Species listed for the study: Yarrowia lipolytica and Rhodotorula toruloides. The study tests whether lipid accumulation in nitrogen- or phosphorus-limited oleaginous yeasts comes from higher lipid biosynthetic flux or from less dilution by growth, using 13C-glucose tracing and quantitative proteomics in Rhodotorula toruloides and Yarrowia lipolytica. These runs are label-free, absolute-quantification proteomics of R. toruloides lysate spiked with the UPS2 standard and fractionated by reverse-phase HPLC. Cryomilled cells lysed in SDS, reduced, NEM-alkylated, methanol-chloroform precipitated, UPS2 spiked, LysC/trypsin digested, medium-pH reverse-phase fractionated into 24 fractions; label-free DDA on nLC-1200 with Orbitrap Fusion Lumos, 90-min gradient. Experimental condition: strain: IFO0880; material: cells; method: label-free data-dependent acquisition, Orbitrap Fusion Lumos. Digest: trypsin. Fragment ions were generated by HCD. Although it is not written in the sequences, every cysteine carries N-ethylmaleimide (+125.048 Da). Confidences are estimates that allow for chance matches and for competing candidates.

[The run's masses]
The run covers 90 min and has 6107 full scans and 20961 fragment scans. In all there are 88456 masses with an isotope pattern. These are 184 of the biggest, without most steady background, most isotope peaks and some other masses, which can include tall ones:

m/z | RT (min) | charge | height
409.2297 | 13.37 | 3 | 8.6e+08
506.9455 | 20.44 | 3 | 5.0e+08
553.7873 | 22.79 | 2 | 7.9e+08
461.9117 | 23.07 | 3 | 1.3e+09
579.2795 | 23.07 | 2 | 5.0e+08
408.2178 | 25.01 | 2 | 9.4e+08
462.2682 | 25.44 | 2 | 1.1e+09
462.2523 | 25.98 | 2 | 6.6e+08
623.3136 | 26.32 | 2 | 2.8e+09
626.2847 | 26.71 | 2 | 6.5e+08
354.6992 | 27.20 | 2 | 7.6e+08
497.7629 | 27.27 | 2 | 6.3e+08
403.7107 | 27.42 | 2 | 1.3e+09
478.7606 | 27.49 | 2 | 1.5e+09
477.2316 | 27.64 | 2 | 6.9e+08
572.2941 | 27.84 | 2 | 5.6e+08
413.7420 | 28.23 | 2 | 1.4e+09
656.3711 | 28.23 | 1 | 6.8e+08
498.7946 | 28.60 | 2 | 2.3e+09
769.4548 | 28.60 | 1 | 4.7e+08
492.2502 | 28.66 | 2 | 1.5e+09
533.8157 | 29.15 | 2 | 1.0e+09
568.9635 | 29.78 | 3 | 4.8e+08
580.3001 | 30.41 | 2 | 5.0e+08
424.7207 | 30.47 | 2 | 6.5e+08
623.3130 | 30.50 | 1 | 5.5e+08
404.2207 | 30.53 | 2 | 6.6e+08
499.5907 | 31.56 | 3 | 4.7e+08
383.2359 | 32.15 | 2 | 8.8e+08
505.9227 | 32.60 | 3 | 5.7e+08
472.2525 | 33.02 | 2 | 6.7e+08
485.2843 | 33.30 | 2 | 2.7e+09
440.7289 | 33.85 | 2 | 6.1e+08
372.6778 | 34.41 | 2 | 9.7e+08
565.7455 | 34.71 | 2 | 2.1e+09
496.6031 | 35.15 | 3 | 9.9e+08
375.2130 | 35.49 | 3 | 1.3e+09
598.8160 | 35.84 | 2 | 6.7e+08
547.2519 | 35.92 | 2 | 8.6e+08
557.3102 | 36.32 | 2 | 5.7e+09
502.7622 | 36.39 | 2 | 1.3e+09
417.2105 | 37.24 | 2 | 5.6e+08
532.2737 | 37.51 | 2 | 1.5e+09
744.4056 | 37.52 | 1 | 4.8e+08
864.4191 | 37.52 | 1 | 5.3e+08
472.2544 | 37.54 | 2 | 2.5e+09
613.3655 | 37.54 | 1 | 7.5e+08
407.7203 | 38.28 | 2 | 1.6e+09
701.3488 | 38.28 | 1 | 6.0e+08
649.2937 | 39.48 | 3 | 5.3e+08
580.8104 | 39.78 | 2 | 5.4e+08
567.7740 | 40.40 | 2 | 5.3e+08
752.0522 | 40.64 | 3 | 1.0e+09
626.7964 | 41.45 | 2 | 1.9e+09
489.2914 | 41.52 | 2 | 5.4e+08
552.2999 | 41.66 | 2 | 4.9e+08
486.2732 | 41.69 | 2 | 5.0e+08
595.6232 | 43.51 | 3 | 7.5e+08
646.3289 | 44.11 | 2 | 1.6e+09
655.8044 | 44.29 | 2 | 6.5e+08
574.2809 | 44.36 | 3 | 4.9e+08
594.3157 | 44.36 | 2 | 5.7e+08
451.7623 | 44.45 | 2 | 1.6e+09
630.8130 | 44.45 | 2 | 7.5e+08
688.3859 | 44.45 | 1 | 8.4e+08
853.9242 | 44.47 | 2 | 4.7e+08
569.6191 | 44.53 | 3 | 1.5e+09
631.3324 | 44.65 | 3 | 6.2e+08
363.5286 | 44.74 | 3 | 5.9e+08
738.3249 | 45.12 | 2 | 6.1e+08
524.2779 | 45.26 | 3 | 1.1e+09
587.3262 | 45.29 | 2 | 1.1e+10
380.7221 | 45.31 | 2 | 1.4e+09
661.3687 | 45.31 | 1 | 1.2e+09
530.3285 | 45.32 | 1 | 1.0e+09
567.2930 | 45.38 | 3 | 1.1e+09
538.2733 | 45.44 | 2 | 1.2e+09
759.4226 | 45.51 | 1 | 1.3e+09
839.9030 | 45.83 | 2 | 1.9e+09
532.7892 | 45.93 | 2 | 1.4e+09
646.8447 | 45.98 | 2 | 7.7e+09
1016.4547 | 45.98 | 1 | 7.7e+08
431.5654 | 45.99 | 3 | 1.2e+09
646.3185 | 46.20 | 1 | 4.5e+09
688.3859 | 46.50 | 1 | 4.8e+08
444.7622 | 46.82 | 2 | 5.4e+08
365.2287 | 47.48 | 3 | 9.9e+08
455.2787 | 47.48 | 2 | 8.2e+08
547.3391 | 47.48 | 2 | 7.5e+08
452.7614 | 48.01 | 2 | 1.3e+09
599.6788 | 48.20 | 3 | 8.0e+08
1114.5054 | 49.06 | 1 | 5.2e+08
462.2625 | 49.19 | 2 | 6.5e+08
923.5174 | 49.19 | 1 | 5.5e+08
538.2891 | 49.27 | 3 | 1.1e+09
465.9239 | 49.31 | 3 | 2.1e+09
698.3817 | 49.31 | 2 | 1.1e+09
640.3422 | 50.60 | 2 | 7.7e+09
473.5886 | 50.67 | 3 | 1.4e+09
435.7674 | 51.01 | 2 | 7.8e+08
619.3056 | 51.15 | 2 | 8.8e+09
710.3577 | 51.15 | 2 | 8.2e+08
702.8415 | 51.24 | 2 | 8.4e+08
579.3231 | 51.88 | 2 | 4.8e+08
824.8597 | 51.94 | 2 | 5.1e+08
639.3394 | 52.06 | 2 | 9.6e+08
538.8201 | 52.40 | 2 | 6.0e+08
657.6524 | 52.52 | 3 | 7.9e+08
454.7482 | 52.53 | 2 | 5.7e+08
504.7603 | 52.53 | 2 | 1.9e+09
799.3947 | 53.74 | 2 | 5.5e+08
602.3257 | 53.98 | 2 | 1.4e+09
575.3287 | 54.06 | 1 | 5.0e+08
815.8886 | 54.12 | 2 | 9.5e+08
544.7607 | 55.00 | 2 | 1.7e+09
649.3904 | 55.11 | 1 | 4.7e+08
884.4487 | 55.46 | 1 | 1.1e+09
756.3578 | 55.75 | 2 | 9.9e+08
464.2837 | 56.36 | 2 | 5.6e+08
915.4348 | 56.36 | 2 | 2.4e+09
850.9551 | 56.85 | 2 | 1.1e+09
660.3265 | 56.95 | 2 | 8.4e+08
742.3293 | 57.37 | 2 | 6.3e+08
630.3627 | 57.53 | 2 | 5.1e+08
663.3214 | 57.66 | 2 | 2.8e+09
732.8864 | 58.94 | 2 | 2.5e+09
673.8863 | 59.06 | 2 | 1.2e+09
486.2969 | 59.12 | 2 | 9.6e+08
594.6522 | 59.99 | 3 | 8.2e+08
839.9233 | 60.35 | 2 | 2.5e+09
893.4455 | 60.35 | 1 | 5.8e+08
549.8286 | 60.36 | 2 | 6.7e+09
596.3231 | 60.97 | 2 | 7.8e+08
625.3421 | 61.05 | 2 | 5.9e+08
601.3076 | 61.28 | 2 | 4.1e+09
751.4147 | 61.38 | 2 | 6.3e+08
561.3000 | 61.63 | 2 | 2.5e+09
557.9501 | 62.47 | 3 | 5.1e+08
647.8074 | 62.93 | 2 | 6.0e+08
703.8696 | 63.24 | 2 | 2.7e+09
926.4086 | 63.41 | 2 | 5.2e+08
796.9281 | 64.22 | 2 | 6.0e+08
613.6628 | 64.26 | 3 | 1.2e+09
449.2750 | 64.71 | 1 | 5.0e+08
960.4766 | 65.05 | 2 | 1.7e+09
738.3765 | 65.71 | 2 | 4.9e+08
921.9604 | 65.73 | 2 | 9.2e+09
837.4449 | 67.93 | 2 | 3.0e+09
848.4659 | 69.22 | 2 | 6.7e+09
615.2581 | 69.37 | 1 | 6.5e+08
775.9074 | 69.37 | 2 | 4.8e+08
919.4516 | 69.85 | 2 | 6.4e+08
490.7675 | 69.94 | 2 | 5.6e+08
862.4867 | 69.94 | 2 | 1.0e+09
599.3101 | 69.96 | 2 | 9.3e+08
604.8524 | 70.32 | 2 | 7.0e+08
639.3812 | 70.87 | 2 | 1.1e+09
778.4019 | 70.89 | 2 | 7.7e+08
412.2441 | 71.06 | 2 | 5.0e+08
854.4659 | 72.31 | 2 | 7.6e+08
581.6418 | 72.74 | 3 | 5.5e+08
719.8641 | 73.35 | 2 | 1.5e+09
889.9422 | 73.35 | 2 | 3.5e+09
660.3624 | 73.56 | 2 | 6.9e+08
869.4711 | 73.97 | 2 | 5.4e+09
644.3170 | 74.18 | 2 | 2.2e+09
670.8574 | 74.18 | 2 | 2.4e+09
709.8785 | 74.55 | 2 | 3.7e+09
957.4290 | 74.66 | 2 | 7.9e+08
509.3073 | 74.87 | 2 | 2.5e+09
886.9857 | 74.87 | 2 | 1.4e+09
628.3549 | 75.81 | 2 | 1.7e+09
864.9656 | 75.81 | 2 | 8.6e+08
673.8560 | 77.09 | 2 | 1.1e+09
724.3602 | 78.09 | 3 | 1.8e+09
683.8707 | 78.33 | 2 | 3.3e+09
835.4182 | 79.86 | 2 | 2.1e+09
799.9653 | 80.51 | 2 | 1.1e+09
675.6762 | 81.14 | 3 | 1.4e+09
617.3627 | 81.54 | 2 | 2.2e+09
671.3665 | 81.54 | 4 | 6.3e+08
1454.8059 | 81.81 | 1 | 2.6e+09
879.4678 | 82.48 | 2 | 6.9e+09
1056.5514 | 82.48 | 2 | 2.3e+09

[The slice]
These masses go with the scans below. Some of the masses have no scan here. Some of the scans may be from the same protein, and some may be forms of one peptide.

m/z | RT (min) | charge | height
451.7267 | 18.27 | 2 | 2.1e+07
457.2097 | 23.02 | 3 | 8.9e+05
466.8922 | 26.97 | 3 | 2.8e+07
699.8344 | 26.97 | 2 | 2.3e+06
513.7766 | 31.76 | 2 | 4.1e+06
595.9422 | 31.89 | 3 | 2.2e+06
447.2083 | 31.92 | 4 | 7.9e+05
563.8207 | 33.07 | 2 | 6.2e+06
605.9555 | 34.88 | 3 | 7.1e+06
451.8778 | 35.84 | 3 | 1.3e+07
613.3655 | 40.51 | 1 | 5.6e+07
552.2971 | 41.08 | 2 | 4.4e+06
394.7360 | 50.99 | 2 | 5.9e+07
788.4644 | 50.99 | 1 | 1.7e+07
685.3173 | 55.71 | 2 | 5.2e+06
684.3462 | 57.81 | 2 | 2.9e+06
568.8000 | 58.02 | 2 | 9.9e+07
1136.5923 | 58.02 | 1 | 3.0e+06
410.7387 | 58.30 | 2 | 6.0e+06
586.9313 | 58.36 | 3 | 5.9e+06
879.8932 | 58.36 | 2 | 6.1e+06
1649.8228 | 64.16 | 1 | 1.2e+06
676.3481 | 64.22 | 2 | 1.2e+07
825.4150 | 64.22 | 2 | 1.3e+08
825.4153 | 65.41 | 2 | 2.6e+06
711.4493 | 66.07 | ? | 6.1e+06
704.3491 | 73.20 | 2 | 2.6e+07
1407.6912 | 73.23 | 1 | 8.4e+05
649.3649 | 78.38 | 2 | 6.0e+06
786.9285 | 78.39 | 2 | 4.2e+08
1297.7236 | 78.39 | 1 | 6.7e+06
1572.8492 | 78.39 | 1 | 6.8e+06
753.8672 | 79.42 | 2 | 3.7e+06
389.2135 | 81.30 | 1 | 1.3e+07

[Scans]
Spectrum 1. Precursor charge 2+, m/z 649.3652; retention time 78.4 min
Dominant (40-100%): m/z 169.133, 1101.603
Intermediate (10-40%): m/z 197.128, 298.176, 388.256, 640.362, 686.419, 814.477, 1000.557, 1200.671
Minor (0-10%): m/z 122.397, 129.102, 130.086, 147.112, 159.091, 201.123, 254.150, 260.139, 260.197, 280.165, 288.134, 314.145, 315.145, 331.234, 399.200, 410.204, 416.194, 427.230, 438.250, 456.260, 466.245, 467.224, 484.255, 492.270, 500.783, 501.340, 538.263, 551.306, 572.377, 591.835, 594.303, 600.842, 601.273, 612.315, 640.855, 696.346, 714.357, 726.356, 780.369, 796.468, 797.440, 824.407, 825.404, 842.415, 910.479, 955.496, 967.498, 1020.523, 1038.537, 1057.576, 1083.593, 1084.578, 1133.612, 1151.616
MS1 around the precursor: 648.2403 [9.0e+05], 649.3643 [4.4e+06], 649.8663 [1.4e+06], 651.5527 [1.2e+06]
Peak assignments: 1101.603 y10; 169.133 a2; 1000.557 y9; 197.128 b2; 814.477 y8; 298.176 b3; 640.362 parent-H2O^2; 686.419 y7; 1200.671 y11; 388.256 y4; 147.112 y1; 501.340 y5; 572.377 y6; 288.134 internal-TW; 484.255 b4; 260.139 internal-TW-CO; 260.197 y2; 1038.537 b10; 551.306 y10^2; 280.165 b3-H2O; 130.086 y1-NH3; 129.102 y1-H2O; 640.855 parent-NH3^2; 456.260 a4; 1084.578 y10-NH3; 967.498 b9; 612.315 b5; 466.245 b4-H2O; 500.783 y9^2; 201.123 internal-VT; 331.234 y3; 159.091 W immonium; 1020.523 b10-H2O; 1083.593 y10-H2O; 910.479 b8; 427.230 internal-QNAL; 416.194 internal-TWQ; 591.835 y11-H2O^2; 1151.616 b11; 780.369 b7-NH3; 315.145 internal-WQ; 314.145 internal-QNA; 492.270 y9-NH3^2; 726.356 b6; 594.303 b5-H2O; 600.842 y11^2; 1133.612 b11-H2O
Best candidate: PVTWQNALGAIK (prob. 99%)
From: NADH-ubiquinone oxidoreductase 78 kDa subunit, mitochondrial (FGENESH: predicted gene_3.235, A0A0K3CAL9)

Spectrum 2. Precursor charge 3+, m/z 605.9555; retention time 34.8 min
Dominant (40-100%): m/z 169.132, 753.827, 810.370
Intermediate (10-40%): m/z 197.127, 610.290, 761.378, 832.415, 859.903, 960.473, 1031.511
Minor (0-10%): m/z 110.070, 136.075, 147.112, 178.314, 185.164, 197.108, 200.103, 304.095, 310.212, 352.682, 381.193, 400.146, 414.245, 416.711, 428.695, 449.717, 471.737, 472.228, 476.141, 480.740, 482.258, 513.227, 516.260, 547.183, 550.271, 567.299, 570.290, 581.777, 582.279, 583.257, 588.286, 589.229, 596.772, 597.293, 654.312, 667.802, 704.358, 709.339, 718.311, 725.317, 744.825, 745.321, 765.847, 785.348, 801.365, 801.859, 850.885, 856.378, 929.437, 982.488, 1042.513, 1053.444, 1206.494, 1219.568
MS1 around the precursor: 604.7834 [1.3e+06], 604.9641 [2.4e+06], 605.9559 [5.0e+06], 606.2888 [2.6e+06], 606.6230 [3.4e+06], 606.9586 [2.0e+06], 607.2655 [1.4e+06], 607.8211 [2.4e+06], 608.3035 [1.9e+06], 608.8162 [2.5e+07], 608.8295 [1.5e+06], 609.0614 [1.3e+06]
Peak assignments: 810.370 y16^2; 753.827 y15^2; 169.132 a2; 197.127 b2; 761.378 y7; 832.415 y8; 610.290 y12^2; 859.903 y17^2; 960.473 y9; 1031.511 y10; 667.802 y13^2; 725.317 y14^2; 567.299 y5; 516.260 y10^2; 704.358 y6; 801.859 y16-NH3^2; 414.245 y4; 310.212 b3; 550.271 y5-NH3; 801.365 y16-H2O^2; 381.193 y7^2; 785.348 b8; 416.711 y8^2; 745.321 y15-NH3^2; 744.825 y15-H2O^2; 110.070 H immonium; 352.682 y6^2; 472.228 y9-NH3^2; 1219.568 y12; 482.258 b5; 582.279 y11^2 13C; 581.777 y11^2; 304.095 internal-DGM; 654.312 b7; 200.103 internal-AQ; 480.740 y9^2; 856.378 b9
Best candidate: PVIGDDGMAQAGHH(ox)PARA (prob. 95%)
From: NADH-ubiquinone oxidoreductase 78 kDa subunit, mitochondrial (FGENESH: predicted gene_3.235, A0A0K3CAL9)

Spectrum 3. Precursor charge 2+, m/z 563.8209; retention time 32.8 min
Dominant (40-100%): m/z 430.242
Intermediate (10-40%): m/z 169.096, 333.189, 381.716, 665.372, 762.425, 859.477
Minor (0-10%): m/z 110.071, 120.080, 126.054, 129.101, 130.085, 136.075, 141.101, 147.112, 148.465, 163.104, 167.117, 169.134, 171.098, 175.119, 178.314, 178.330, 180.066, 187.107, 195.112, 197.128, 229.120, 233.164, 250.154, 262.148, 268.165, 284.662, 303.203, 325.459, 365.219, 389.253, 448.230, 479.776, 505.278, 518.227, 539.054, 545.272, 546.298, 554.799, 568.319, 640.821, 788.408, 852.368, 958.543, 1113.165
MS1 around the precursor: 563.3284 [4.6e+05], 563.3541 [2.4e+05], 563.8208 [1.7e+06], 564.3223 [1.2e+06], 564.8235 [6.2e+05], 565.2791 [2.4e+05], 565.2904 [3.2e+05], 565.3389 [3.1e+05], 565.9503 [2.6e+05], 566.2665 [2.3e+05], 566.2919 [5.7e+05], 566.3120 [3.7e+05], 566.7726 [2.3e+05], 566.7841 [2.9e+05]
Peak assignments: 430.242 y9^2; 859.477 y9; 381.716 y8^2; 762.425 y8; 333.189 y7^2; 665.372 y7; 169.096 b2; 268.165 b3; 958.543 y10; 141.101 a2; 195.112 internal-PP; 250.154 b3-H2O; 284.662 y6^2; 175.119 y1; 167.117 internal-PP-CO; 365.219 b4; 479.776 y10^2; 197.128 internal-PV; 568.319 y6; 169.134 internal-PV-CO
Best candidate: APVPPPPPAAGR (prob. 99%)
From: RHTO0S03e01640g1_1 (RHTO0S_03e01640g, A0A061AKA8)

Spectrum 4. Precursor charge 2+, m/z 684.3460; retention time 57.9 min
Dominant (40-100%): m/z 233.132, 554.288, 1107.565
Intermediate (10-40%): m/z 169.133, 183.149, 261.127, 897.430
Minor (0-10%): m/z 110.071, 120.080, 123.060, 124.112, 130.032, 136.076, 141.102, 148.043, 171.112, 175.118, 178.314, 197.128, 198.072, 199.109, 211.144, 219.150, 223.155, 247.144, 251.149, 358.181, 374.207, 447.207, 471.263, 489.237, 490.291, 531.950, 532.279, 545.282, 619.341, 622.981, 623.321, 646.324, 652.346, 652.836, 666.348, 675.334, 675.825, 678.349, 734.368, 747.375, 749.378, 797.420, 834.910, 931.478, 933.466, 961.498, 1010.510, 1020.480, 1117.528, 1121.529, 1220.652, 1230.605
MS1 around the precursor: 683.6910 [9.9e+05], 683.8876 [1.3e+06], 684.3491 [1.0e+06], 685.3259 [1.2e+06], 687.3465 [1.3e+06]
Peak assignments: 1107.565 y9; 233.132 a2; 554.288 y9^2; 897.430 y7; 183.149 internal-LP-CO; 261.127 b2; 1010.510 y8; 734.368 y6; 211.144 internal-LP; 619.341 y5; 175.118 y1; 652.346 parent-CH4SO^2; 358.181 b3; 489.237 internal-PIYD; 1220.652 y10; 471.263 b4; 136.076 Y immonium; 545.282 y9-H2O^2; 374.207 internal-PIY; 197.128 b2-CH4SO
Best candidate: M(ox)LPIYDETTLR (prob. 99%)
From: RHTO0S03e01640g1_1 (RHTO0S_03e01640g, A0A061AKA8)

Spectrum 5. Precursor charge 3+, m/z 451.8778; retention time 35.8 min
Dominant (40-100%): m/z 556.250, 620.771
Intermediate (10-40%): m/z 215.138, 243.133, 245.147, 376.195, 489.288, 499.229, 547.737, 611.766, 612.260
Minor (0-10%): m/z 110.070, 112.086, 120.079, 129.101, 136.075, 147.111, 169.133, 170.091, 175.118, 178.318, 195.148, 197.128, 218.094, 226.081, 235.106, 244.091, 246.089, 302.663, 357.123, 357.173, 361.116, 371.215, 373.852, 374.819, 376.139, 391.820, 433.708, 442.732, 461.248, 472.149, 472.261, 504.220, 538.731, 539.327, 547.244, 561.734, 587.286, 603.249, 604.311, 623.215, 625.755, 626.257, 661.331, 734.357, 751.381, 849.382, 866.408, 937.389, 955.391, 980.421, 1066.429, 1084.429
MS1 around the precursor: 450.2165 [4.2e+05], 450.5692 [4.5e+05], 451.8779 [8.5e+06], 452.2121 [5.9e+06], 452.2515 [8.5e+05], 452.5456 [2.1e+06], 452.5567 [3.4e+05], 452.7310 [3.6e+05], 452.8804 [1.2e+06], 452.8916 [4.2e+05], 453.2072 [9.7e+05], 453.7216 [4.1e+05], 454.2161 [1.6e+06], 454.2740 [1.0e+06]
Peak assignments: 556.250 y9^2; 620.771 y10^2; 376.195 y6^2; 215.138 a2; 611.766 y10-H2O^2; 245.147 y4^2; 499.229 y8^2; 547.737 y9-NH3^2; 243.133 b2; 489.288 y4; 612.260 y10-NH3^2; 175.118 y1; 433.708 y7^2; 849.382 y7-NH3; 587.286 y5-NH3; 734.357 y6-NH3; 218.094 internal-NM-CO; 246.089 internal-NM; 244.091 internal-EN; 361.116 internal-NMD; 472.261 y4-NH3; 866.408 y7; 604.311 y5; 751.381 y6; 547.244 y9-H2O^2; 120.079 F immonium; 226.081 internal-EN-H2O; 371.215 y3-NH3; 112.086 R-NH3 immonium; 302.663 y5^2; 357.173 b3; 980.421 y8-NH3
Best candidate: IENMDFDTGRR (prob. 99%)
From: BY PROTMAP: gi|647396290|emb|CDR38323.1| RHTO0S03e08240g1_1 [Rhodosporidium toruloides] (FGENESH: predicted gene_1.527, A0A0K3CBZ3)

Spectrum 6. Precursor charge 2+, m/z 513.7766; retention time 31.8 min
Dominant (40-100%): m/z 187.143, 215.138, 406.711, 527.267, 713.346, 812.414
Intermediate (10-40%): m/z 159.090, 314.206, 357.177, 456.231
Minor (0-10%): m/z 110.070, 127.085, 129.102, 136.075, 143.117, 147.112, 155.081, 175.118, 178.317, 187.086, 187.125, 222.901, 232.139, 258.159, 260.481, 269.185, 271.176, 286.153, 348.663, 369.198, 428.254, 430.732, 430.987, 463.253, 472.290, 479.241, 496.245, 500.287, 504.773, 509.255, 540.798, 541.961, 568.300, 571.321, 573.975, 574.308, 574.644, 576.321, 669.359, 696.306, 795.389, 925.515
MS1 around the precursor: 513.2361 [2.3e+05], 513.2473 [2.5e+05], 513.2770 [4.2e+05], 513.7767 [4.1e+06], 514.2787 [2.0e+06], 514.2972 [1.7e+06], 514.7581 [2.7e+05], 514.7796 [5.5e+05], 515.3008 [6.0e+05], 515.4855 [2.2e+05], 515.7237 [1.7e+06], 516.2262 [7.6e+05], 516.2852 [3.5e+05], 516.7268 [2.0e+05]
Peak assignments: none
Best candidate: not identified

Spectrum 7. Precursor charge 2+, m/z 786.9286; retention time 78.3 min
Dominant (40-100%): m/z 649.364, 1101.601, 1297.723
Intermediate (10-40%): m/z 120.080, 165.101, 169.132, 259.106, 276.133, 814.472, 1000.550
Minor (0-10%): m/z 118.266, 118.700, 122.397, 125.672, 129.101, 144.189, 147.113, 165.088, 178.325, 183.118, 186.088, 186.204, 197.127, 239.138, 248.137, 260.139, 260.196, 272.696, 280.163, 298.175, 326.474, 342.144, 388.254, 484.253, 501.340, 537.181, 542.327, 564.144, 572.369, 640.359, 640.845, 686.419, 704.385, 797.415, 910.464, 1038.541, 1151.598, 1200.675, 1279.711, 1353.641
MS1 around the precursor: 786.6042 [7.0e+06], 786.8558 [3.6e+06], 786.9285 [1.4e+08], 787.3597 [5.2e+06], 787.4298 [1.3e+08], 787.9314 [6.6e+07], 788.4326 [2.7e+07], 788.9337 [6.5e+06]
Relative to scan 1, the neutral mass is about 275.13 Da heavier. The two peak together, so the shorter may have broken off the longer in the ion source. Shared peaks include scan 1's y4, y5, y6, y7, y8, y9, y10 and y11.
Peak assignments: 1297.723 y12; 649.364 y12^2; 1101.601 y10; 120.080 F immonium; 276.133 b2; 169.132 internal-PV-CO; 1000.550 y9; 814.472 y8; 259.106 b2-NH3; 686.419 y7; 640.359 y12-H2O^2; 197.127 internal-PV; 298.175 internal-PVT; 1200.675 y11; 388.254 y4; 147.113 y1; 704.385 y13-H2O^2; 572.369 y6; 484.253 internal-PVTW; 260.196 y2; 1279.711 y12-H2O; 248.137 a2; 640.845 y12-NH3^2; 280.163 internal-PVT-H2O; 186.088 internal-NA; 501.340 y5; 129.101 y1-H2O
Best candidate: FQPVTWQNALGAIK (prob. 99%)
From: NADH-ubiquinone oxidoreductase 78 kDa subunit, mitochondrial (FGENESH: predicted gene_3.235, A0A0K3CAL9)

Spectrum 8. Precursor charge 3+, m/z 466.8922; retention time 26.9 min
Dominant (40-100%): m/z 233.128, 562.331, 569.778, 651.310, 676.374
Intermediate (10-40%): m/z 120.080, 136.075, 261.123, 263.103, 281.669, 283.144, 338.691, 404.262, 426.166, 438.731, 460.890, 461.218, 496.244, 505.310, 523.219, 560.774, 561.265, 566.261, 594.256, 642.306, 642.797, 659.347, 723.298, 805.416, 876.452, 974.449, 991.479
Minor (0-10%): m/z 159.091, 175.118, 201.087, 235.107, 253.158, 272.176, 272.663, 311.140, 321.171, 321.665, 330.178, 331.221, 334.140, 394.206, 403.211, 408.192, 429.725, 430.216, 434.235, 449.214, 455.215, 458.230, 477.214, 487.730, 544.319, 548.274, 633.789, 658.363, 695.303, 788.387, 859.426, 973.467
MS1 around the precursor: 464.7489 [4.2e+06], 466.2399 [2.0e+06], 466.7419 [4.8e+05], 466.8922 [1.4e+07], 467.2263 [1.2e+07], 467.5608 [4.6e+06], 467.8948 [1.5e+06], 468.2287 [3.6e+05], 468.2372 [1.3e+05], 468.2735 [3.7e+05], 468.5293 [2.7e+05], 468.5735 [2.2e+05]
Peak assignments: 569.778 y10^2; 651.310 y11^2; 233.128 a2; 676.374 y6; 562.331 y5; 261.123 b2; 523.219 b4; 594.256 b5; 438.731 y8^2; 136.075 Y immonium; 991.479 y9; 283.144 internal-YF-CO; 496.244 y9^2; 561.265 y10-NH3^2; 338.691 y6^2; 460.890 parent-H2O^3; 404.262 y3; 505.310 y4; 461.218 parent-NH3^3; 723.298 b6; 659.347 y6-NH3; 120.080 F immonium; 876.452 y8; 263.103 internal-FD; 642.306 y11-H2O^2; 560.774 y10-H2O^2; 642.797 y11-NH3^2; 805.416 y7; 974.449 y9-NH3; 566.261 a5; 426.166 internal-YFD; 281.669 y5^2; 408.192 b3; 334.140 internal-FDA; 859.426 y8-NH3; 788.387 y7-NH3; 311.140 internal-YF; 487.730 y9-NH3^2; 544.319 y5-H2O; 330.178 y6-NH3^2; 430.216 y8-NH3^2; 973.467 y9-H2O; 235.107 internal-FD-CO; 394.206 y7-H2O^2; 201.087 internal-AE; 403.211 y7^2; 695.303 a6; 272.663 y5-H2O^2; 253.158 y4^2; 429.725 y8-H2O^2; 658.363 y6-H2O
Best candidate: PYFDAENGTTRK (prob. 99%)
From: Putative TfdA family taurine dioxygenase (FGENESH: predicted gene_16.78, A0A0K3CV70)

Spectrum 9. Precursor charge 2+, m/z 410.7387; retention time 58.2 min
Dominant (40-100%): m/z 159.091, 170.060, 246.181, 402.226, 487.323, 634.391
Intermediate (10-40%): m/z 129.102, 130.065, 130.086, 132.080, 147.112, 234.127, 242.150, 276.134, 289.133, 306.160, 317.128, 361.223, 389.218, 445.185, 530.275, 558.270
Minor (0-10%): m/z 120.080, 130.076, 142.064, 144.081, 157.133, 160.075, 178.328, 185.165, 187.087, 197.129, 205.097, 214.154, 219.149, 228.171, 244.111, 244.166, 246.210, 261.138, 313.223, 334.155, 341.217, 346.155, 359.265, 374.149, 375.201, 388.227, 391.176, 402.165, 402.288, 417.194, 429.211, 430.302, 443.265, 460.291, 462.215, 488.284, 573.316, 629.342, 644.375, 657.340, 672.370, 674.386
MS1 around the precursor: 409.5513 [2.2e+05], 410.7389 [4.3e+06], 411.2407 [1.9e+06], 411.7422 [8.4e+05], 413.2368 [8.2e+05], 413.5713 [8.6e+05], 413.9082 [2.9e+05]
Peak assignments: 634.391 y6; 159.091 W immonium; 402.226 parent-NH3^2; 487.323 y5; 246.181 y2; 147.112 y1; 306.160 a2; 242.150 internal-GAI; 129.102 y1-H2O; 130.086 y1-NH3; 276.134 internal-FGA; 389.218 internal-FGAI; 341.217 internal-GAIV; 120.080 F immonium; 430.302 y4; 359.265 y3; 228.171 y2-H2O; 334.155 b2; 205.097 internal-FG; 244.166 y5^2; 391.176 b3; 462.215 b4
Best candidate: WFGAIVK (prob. 99%)
From: RINT-1 family protein (AAT19DRAFT_15997, A0A2T0A5E6)

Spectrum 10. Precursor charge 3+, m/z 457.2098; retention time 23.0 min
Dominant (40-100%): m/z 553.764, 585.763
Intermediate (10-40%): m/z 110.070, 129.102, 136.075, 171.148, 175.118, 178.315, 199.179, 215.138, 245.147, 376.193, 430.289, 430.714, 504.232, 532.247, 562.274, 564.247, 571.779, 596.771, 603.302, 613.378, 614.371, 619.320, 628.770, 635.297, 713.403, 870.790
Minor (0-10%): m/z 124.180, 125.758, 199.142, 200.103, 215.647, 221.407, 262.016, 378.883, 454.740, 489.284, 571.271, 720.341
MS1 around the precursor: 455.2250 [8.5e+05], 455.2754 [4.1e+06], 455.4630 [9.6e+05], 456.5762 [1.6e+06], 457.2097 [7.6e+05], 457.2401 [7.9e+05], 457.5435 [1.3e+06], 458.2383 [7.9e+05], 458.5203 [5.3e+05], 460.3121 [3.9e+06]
Relative to scan 5, the neutral mass is about 16.00 Da heavier. The peaks in common include that scan's y1, y4, y4^2 and y6^2. Shifted by that mass, divided by the ion's charge: that scan's y9^2 to 564.247, y10^2 to 628.770.
Peak assignments: 596.771 y10-CH4SO^2; 532.247 y9-CH4SO^2; 564.247 y9^2; 628.770 y10^2; 175.118 y1; 376.193 y6^2; 215.138 a2; 245.147 y4^2; 489.284 y4
Best candidate: IENM(ox)DFDTGRR (prob. 90%)
From: BY PROTMAP: gi|647396290|emb|CDR38323.1| RHTO0S03e08240g1_1 [Rhodosporidium toruloides] (FGENESH: predicted gene_1.527, A0A0K3CBZ3)

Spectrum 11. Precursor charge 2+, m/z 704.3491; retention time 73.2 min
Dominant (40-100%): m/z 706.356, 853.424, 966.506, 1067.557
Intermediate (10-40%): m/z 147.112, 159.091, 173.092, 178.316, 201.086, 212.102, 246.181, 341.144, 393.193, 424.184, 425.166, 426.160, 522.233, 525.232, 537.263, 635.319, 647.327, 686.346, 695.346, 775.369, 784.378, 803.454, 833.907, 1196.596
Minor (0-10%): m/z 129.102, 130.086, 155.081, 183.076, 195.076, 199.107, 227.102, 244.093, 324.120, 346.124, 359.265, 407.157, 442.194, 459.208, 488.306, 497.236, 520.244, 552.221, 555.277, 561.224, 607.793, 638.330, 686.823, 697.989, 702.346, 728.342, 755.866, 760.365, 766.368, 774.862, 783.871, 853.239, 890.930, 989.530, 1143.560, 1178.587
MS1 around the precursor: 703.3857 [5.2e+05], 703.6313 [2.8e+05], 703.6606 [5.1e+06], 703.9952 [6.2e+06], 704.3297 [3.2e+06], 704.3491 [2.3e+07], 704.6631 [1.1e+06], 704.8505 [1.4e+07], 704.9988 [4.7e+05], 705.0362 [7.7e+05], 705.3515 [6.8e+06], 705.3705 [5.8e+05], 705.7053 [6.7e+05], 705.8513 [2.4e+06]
Peak assignments: 853.424 y7; 1067.557 y9; 706.356 y6; 966.506 y8; 647.327 y11^2; 1196.596 y10; 635.319 y5; 212.102 b2; 695.346 parent-H2O^2; 522.233 y4; 424.184 b4-H2O; 341.144 b3; 425.166 b4-NH3; 393.193 y3; 537.263 b5-H2O; 195.076 b2-NH3; 638.330 y11-H2O^2; 442.194 b4; 324.120 b3-NH3; 555.277 b5; 702.346 b6; 227.102 internal-PE; 1178.587 y10-H2O; 199.107 internal-PE-CO
Best candidate: NPETLFALESMR (prob. 99%)
From: RHTO0S03e01640g1_1 (RHTO0S_03e01640g, A0A061AKA8)

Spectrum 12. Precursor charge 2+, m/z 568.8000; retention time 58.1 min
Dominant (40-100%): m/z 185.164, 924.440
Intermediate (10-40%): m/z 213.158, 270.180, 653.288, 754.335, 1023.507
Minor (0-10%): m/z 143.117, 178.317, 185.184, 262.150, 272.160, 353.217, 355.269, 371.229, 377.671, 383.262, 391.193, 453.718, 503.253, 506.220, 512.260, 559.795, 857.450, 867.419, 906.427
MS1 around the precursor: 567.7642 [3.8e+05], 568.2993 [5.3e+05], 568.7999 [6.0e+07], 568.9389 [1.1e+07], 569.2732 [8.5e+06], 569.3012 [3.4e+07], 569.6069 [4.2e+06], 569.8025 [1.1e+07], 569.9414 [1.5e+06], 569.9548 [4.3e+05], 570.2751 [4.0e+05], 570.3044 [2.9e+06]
Peak assignments: 924.440 y8; 185.164 a2; 754.335 y6; 213.158 b2; 270.180 b3; 653.288 y5; 1023.507 y9; 355.269 a4; 867.419 y7; 391.193 y3; 506.220 y4; 453.718 y8-H2O^2; 906.427 y8-H2O; 262.150 y2; 512.260 y9^2; 383.262 b4; 272.160 internal-GLT; 503.253 y9-H2O^2; 377.671 y6^2; 559.795 parent-H2O^2; 371.229 internal-VGLT
Best candidate: IVGLTFDESR (prob. 99%)
From: Putative TfdA family taurine dioxygenase (FGENESH: predicted gene_16.78, A0A0K3CV70)

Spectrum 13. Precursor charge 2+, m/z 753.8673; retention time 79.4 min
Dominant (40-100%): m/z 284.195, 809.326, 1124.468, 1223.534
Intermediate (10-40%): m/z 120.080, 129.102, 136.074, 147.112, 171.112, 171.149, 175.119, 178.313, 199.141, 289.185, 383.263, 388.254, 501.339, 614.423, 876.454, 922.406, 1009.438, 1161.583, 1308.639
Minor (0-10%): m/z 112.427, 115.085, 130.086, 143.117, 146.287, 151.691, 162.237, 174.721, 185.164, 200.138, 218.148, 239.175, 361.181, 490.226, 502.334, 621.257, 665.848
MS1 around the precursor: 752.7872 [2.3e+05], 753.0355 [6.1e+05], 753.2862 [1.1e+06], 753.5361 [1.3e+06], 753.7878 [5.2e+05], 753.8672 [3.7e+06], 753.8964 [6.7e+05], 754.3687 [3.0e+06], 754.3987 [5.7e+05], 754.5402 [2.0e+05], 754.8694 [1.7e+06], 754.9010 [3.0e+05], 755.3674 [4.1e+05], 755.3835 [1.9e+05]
Peak assignments: 1124.468 y10; 809.326 y7; 284.195 b3; 1223.534 y11; 1009.438 y9; 922.406 y8; 171.112 b2; 175.119 y1; 383.263 b4; 621.257 y5; 490.226 y4; 361.181 y3; 143.117 a2
Best candidate: GLLVDSLGMMEADR (prob. 99%)
From: RINT-1 family protein (AAT19DRAFT_15997, A0A2T0A5E6)

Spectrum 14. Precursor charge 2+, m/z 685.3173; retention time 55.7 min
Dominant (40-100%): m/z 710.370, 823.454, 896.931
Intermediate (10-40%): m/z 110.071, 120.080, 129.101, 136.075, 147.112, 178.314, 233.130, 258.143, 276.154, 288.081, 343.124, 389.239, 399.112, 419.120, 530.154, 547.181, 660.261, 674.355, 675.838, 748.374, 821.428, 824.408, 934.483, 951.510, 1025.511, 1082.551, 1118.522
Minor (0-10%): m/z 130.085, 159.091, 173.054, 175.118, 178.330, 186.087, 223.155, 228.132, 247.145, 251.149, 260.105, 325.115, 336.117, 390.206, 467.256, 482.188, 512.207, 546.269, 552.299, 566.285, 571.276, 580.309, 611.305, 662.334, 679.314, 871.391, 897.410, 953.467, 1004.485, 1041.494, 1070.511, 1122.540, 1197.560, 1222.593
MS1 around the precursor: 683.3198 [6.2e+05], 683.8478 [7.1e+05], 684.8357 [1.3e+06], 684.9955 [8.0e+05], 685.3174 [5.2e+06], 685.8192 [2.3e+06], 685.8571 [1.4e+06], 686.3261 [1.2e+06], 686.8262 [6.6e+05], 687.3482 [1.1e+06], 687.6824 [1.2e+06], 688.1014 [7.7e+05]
Peak assignments: 710.370 y6; 823.454 y7; 934.483 y8-NH3; 951.510 y8; 1082.551 y9; 288.081 b3; 276.154 y2; 258.143 y2-H2O; 136.075 Y immonium; 147.112 y1; 419.120 b4; 547.181 b5; 660.261 b6; 389.239 y3; 530.154 b5-NH3; 129.101 y1-H2O; 260.105 internal-MQ; 130.085 y1-NH3; 552.299 y4; 173.054 b2; 467.256 y8-H2O^2
Best candidate: GN(deam)DMQIGTYIEK (prob. 95%)
From: NADH-ubiquinone oxidoreductase 78 kDa subunit, mitochondrial (FGENESH: predicted gene_3.235, A0A0K3CAL9)

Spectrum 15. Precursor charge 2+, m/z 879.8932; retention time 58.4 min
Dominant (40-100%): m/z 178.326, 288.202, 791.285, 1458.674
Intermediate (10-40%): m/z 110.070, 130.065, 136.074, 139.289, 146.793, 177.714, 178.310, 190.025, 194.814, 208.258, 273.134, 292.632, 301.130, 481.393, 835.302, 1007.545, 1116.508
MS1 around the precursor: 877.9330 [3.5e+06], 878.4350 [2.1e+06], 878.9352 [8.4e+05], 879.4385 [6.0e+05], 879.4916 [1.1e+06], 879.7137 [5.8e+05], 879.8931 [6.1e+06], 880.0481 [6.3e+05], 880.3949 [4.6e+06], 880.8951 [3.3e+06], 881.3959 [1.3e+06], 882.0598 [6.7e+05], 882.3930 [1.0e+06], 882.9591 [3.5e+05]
Peak assignments: 1458.674 y14; 301.130 b2; 273.134 a2; 1116.508 y10; 110.070 H immonium; 136.074 Y immonium
Best candidate: HYAGDVMYTVAGMTDK (prob. 60%)
From: RHTO0S03e01640g1_1 (RHTO0S_03e01640g, A0A061AKA8), if the peptide is right

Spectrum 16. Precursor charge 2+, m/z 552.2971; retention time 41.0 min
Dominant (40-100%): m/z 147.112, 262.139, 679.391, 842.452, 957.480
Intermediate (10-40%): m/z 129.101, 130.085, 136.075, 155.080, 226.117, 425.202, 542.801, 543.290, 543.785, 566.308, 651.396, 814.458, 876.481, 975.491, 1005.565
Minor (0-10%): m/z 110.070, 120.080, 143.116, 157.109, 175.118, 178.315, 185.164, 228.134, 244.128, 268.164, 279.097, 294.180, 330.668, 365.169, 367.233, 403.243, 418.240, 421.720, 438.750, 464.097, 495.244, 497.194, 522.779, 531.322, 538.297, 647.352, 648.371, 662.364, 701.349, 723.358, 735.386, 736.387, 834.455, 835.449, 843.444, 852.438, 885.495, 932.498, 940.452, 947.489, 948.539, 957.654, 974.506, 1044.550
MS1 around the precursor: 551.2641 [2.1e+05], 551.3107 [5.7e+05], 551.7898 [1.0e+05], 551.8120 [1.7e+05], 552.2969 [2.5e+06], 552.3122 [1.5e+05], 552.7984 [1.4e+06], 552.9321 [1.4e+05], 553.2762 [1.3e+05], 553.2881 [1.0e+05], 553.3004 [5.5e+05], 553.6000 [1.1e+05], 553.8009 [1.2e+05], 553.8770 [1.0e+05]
Peak assignments: 957.480 b7; 679.391 b5; 842.452 b6; 147.112 y1; 262.139 y2; 136.075 Y immonium; 129.101 y1-H2O; 566.308 b4; 425.202 y3; 814.458 a6; 130.085 y1-NH3; 651.396 a5; 543.785 parent-NH3^2; 543.290 parent-H2O^2; 244.128 y2-H2O; 947.489 y7; 279.097 internal-YD; 662.364 b5-NH3; 701.349 y5; 403.243 b3; 120.080 F immonium; 940.452 b7-NH3
Best candidate: RFVYIYDK (prob. 99%)
From: U three protein 7 (Rt10032_c25g6752, A0A511KS20)

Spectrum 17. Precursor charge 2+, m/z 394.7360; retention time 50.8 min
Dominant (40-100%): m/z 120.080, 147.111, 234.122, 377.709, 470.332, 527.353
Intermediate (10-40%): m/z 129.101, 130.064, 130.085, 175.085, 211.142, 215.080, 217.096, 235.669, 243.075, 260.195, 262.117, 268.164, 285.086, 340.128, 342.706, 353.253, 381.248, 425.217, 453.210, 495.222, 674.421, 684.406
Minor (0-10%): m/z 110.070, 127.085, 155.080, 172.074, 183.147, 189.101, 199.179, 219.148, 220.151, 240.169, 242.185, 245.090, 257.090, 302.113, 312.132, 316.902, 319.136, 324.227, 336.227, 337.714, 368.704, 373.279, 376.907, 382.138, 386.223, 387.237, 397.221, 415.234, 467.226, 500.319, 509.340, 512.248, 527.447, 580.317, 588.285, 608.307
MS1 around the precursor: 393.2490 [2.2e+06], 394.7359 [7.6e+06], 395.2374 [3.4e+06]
Peak assignments: 527.353 y5; 234.122 a2; 147.111 y1; 470.332 y4; 120.080 F immonium; 260.195 y2; 268.164 internal-GPL; 130.085 y1-NH3; 129.101 y1-H2O; 674.421 y6; 262.117 b2; 381.248 internal-GPLI; 235.669 y4^2; 211.142 internal-PL; 155.080 internal-GP; 245.090 b2-NH3; 373.279 y3; 386.223 parent-NH3^2; 324.227 internal-PLI; 127.085 internal-GP-CO; 337.714 y6^2; 183.147 internal-PL-CO; 242.185 y2-H2O; 512.248 b5-NH3; 415.234 internal-FGPL; 302.113 b3-NH3; 319.136 b3
Best candidate: NFGPLIK (prob. 99%)
From: NADH-ubiquinone oxidoreductase 78 kDa subunit, mitochondrial (FGENESH: predicted gene_3.235, A0A0K3CAL9)

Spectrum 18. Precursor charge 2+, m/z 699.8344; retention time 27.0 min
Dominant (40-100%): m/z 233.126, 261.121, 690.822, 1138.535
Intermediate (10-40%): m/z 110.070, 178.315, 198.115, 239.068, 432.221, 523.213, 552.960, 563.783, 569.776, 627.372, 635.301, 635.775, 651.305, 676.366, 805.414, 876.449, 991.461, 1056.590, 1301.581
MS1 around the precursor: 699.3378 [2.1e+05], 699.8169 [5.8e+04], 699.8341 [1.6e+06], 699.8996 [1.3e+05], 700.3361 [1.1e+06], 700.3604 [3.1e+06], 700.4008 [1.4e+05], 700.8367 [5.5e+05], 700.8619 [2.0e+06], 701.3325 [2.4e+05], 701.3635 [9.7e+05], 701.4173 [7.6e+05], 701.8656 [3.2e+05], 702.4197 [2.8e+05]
The same neutral mass as scan 8, in a different charge state and at about the same time. Recurring here: scan 8's b2, b4, y6, y7, y8, y9, y10^2 and y11^2.
Peak assignments: 1138.535 y10; 233.126 a2; 261.121 b2; 690.822 parent-H2O^2; 876.449 y8; 991.461 y9; 676.366 y6; 523.213 b4; 569.776 y10^2; 1301.581 y11; 805.414 y7; 651.305 y11^2
Best candidate: PYFDAENGTTRK (prob. 99%)
From: Putative TfdA family taurine dioxygenase (FGENESH: predicted gene_16.78, A0A0K3CV70)

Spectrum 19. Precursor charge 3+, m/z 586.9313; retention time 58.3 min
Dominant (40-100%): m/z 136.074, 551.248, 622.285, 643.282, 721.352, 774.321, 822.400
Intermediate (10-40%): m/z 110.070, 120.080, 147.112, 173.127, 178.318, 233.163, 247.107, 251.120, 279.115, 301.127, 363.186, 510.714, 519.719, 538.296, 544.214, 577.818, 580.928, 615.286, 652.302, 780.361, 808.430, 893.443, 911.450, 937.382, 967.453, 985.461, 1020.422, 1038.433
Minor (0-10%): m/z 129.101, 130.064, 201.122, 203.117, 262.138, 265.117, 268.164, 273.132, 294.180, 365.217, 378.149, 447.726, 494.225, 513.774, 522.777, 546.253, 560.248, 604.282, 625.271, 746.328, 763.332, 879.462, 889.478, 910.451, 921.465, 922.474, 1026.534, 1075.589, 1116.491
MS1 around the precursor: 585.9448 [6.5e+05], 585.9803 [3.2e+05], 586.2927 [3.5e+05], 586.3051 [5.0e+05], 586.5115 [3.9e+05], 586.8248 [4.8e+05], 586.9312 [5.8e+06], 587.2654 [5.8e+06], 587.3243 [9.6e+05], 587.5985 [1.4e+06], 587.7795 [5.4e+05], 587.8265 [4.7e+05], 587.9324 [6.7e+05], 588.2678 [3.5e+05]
Peak assignments: 774.321 b7; 622.285 y6; 643.282 b6; 136.074 Y immonium; 822.400 y8; 551.248 y5; 721.352 y7; 985.461 y9; 1020.422 b9-H2O; 510.714 b9-H2O^2; 544.214 b5; 937.382 b8; 173.127 internal-TV-CO; 1038.433 b9; 967.453 y9-H2O; 519.719 b9^2; 363.186 y3; 301.127 b2; 580.928 parent-H2O^3; 110.070 H immonium; 615.286 a6; 247.107 internal-YT-H2O; 147.112 y1; 262.138 y2; 746.328 a7; 201.122 internal-TV; 129.101 y1-H2O; 560.248 b10-H2O^2; 265.117 internal-YT; 494.225 y4; 625.271 b6-H2O; 273.132 a2
Best candidate: HYAGDVMYTVAGMTDK (prob. 99%)
From: RHTO0S03e01640g1_1 (RHTO0S_03e01640g, A0A061AKA8)

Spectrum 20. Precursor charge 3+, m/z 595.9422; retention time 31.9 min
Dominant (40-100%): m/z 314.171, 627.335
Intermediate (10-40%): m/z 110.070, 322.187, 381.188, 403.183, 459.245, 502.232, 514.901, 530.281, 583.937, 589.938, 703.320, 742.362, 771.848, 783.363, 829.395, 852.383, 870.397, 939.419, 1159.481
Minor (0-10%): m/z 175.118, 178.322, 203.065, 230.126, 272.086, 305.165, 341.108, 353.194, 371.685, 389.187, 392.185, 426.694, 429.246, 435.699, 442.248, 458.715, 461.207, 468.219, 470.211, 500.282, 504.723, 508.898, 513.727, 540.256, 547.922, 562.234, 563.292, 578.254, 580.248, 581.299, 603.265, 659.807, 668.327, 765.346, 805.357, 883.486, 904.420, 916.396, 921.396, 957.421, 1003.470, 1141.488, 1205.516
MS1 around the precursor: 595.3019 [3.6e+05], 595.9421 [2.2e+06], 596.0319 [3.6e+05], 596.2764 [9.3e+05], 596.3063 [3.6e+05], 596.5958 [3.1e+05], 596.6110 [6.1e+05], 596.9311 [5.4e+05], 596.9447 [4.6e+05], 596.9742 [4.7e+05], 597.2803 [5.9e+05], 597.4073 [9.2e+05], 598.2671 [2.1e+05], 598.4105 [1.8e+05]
Peak assignments: 627.335 y5; 314.171 y5^2; 1159.481 b12; 514.901 y14^3; 783.363 b8; 703.320 y13^2; 589.938 parent-H2O^3; 742.362 y6; 829.395 y7; 870.397 b9; 530.281 y4; 110.070 H immonium; 459.245 y3; 403.183 internal-SLSD; 771.848 y14^2; 322.187 y2; 381.188 b4; 852.383 b9-H2O; 502.232 y9^2; 939.419 b10-H2O; 458.715 y8^2; 603.265 y11^2; 668.327 b7; 371.685 y6^2; 230.126 y3^2; 470.211 b10-H2O^2; 426.694 b9-H2O^2; 468.219 b5; 581.299 b6; 435.699 b9^2; 175.118 y1; 563.292 b6-H2O; 659.807 y12^2; 353.194 a4; 392.185 b8^2; 1141.488 b12-H2O; 547.922 y15^3; 305.165 y2-NH3; 1003.470 y9; 765.346 b8-H2O; 580.248 b12^2; 957.421 b10; 513.727 b11-H2O^2; 203.065 internal-SD; 1205.516 y11
Best candidate: SGVHSLSDSSSDPAHFR (prob. 99%)
From: WLM domain-domain containing protein (FGENESH: predicted gene_2.175, A0A0K3C9E3)

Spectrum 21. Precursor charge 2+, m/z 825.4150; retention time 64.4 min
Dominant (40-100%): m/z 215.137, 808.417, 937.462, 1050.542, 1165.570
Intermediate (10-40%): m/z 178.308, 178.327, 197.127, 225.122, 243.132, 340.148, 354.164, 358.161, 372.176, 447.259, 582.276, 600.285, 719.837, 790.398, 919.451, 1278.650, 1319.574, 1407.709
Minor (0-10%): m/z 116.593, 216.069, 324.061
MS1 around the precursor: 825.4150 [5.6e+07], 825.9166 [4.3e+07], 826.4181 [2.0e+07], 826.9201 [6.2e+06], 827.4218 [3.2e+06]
Peak assignments: 808.417 y7; 937.462 y8; 1165.570 y10; 215.137 a2; 1050.542 y9; 372.176 b3; 1278.650 y11; 243.132 b2; 600.285 b5; 354.164 b3-H2O; 1407.709 y12; 358.161 internal-ELD; 582.276 b5-H2O; 225.122 b2-H2O; 919.451 y8-H2O; 340.148 internal-ELD-H2O; 790.398 y7-H2O; 447.259 y4
Best candidate: EIELDIEPTYTAQK (prob. 99%)
From: Ubiquitin-like protein Nedd8 (AAT19DRAFT_11127, A0A2S9ZX86)

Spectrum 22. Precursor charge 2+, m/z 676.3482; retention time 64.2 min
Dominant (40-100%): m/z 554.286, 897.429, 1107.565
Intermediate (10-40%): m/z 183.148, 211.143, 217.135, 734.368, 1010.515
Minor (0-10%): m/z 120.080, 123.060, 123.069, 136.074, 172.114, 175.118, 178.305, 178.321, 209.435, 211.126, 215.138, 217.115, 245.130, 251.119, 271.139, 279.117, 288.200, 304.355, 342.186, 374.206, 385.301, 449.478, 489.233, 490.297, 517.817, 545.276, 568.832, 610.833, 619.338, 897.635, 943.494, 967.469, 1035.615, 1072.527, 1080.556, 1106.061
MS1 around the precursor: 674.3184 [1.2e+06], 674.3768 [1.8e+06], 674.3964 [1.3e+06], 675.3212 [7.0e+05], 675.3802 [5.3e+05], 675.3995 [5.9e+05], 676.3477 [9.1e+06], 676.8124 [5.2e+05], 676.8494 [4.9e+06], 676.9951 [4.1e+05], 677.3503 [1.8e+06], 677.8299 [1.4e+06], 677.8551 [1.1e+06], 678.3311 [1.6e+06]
Compared with scan 4, the neutral mass is about 16.00 Da lighter. The peaks in common include scan 4's y1, y5, y6, y7, y8, y9 and y9^2. Shifted by that mass: scan 4's b2 to 245.130, b3 to 342.186.
Peak assignments: 554.286 y9^2; 897.429 y7; 1107.565 y9; 217.135 a2; 183.148 internal-LP-CO; 211.143 internal-LP; 734.368 y6; 1010.515 y8; 245.130 b2; 619.338 y5; 490.297 y4; 610.833 y10^2; 342.186 b3; 545.276 y9-H2O^2; 489.233 internal-PIYD; 374.206 internal-PIY; 136.074 Y immonium; 215.138 internal-TL; 288.200 y2; 175.118 y1
Best candidate: MLPIYDETTLR (prob. 99%)
From: RHTO0S03e01640g1_1 (RHTO0S_03e01640g, A0A061AKA8)

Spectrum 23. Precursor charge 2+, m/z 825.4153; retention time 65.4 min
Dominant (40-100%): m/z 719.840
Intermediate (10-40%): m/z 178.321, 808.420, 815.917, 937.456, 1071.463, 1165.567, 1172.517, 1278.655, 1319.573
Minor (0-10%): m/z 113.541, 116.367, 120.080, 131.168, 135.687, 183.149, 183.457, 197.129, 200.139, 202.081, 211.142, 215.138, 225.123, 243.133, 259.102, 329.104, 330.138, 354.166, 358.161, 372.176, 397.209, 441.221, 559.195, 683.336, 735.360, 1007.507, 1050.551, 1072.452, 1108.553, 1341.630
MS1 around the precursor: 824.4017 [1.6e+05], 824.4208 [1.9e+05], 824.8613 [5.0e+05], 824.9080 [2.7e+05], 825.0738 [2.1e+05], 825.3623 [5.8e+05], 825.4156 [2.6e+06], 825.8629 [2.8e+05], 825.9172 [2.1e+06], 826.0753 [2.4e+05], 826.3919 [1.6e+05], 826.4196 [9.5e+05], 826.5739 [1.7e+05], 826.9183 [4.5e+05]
Same precursor as scan 21. Shared peaks include that scan's b2, b3, y7, y8, y9, y10 and y11.
Peak assignments: 808.420 y7; 1165.567 y10; 1278.655 y11; 937.456 y8; 215.138 a2; 243.133 b2; 1050.551 y9; 372.176 b3; 354.166 b3-H2O; 225.123 b2-H2O; 358.161 internal-ELD
Best candidate: EIELDIEPTYTAQK (prob. 90%)
From: Ubiquitin-like protein Nedd8 (AAT19DRAFT_11127, A0A2S9ZX86)

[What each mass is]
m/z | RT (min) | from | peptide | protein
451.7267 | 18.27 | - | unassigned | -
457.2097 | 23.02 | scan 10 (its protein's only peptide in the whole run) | IENM(ox)DFDTGRR | BY PROTMAP: gi|647396290|emb|CDR38323.1| RHTO0S03e08240g1_1 [Rhodosporidium toruloides] (A0A0K3CBZ3) (rests on one peptide)
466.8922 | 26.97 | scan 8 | PYFDAENGTTRK | Putative TfdA family taurine dioxygenase (A0A0K3CV70)
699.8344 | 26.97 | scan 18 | PYFDAENGTTRK | Putative TfdA family taurine dioxygenase (A0A0K3CV70)
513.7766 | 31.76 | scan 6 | unassigned | -
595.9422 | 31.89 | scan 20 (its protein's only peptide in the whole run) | SGVHSLSDSSSDPAHFR | WLM domain-domain containing protein (A0A0K3C9E3) (rests on one peptide)
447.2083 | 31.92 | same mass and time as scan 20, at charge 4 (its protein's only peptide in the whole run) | SGVHSLSDSSSDPAHFR | WLM domain-domain containing protein (A0A0K3C9E3) (rests on one peptide)
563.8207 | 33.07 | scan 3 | APVPPPPPAAGR | RHTO0S03e01640g1_1 (A0A061AKA8)
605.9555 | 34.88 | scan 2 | PVIGDDGMAQAGHH(ox)PARA | NADH-ubiquinone oxidoreductase 78 kDa subunit, mitochondrial (A0A0K3CAL9)
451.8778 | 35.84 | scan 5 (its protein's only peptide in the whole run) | IENMDFDTGRR | BY PROTMAP: gi|647396290|emb|CDR38323.1| RHTO0S03e08240g1_1 [Rhodosporidium toruloides] (A0A0K3CBZ3) (rests on one peptide)
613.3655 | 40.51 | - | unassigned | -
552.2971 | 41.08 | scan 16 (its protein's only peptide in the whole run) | RFVYIYDK | U three protein 7 (A0A511KS20) (rests on one peptide)
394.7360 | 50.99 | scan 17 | NFGPLIK | NADH-ubiquinone oxidoreductase 78 kDa subunit, mitochondrial (A0A0K3CAL9)
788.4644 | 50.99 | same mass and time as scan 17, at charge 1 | NFGPLIK | NADH-ubiquinone oxidoreductase 78 kDa subunit, mitochondrial (A0A0K3CAL9)
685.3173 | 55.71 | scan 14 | GN(deam)DMQIGTYIEK | NADH-ubiquinone oxidoreductase 78 kDa subunit, mitochondrial (A0A0K3CAL9)
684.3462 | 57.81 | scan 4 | M(ox)LPIYDETTLR | RHTO0S03e01640g1_1 (A0A061AKA8)
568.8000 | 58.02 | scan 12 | IVGLTFDESR | Putative TfdA family taurine dioxygenase (A0A0K3CV70)
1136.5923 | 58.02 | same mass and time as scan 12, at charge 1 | IVGLTFDESR | Putative TfdA family taurine dioxygenase (A0A0K3CV70)
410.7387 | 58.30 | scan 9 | WFGAIVK | RINT-1 family protein (A0A2T0A5E6)
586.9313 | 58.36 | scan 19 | HYAGDVMYTVAGMTDK | RHTO0S03e01640g1_1 (A0A061AKA8)
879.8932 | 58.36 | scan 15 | HYAGDVMYTVAGMTDK (uncertain) | RHTO0S03e01640g1_1 (A0A061AKA8), if the peptide is right
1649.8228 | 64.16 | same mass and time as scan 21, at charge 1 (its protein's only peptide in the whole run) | EIELDIEPTYTAQK | Ubiquitin-like protein Nedd8 (A0A2S9ZX86) (rests on one peptide)
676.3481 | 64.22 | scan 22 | MLPIYDETTLR | RHTO0S03e01640g1_1 (A0A061AKA8)
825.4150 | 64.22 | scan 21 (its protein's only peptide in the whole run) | EIELDIEPTYTAQK | Ubiquitin-like protein Nedd8 (A0A2S9ZX86) (rests on one peptide)
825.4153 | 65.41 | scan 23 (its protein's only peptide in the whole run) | EIELDIEPTYTAQK | Ubiquitin-like protein Nedd8 (A0A2S9ZX86) (rests on one peptide)
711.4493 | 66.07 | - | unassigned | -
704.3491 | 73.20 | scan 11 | NPETLFALESMR | RHTO0S03e01640g1_1 (A0A061AKA8)
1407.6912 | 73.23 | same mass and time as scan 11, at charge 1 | NPETLFALESMR | RHTO0S03e01640g1_1 (A0A061AKA8)
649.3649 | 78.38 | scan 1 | PVTWQNALGAIK | NADH-ubiquinone oxidoreductase 78 kDa subunit, mitochondrial (A0A0K3CAL9)
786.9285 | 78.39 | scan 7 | FQPVTWQNALGAIK | NADH-ubiquinone oxidoreductase 78 kDa subunit, mitochondrial (A0A0K3CAL9)
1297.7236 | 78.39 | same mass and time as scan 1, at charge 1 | PVTWQNALGAIK | NADH-ubiquinone oxidoreductase 78 kDa subunit, mitochondrial (A0A0K3CAL9)
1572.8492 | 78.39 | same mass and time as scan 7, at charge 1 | FQPVTWQNALGAIK | NADH-ubiquinone oxidoreductase 78 kDa subunit, mitochondrial (A0A0K3CAL9)
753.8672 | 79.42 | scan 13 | GLLVDSLGMMEADR | RINT-1 family protein (A0A2T0A5E6)
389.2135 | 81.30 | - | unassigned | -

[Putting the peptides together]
- Scans 1, 2, 7, 14 and 17: 5 peptides of NADH-ubiquinone oxidoreductase 78 kDa subunit, mitochondrial (FGENESH: predicted gene_3.235, A0A0K3CAL9). These scans cover residues 195-201, 232-243, 344-357 and 761-778 of its 778 residues.
- Scans 3, 4, 11, 19 and 22: 4 peptides of RHTO0S03e01640g1_1 (RHTO0S_03e01640g, A0A061AKA8). These scans cover residues 90-100, 535-550, 713-724 and 1304-1315 of its 1395 residues. Scan 15 may belong here too.
- Scans 8, 12 and 18: 2 peptides of Putative TfdA family taurine dioxygenase (FGENESH: predicted gene_16.78, A0A0K3CV70). These scans cover residues 311-320 and 380-391 of its 398 residues.
- Scans 9 and 13: 2 peptides of RINT-1 family protein (AAT19DRAFT_15997, A0A2T0A5E6). These scans cover residues 146-152 and 1260-1273 of its 1306 residues.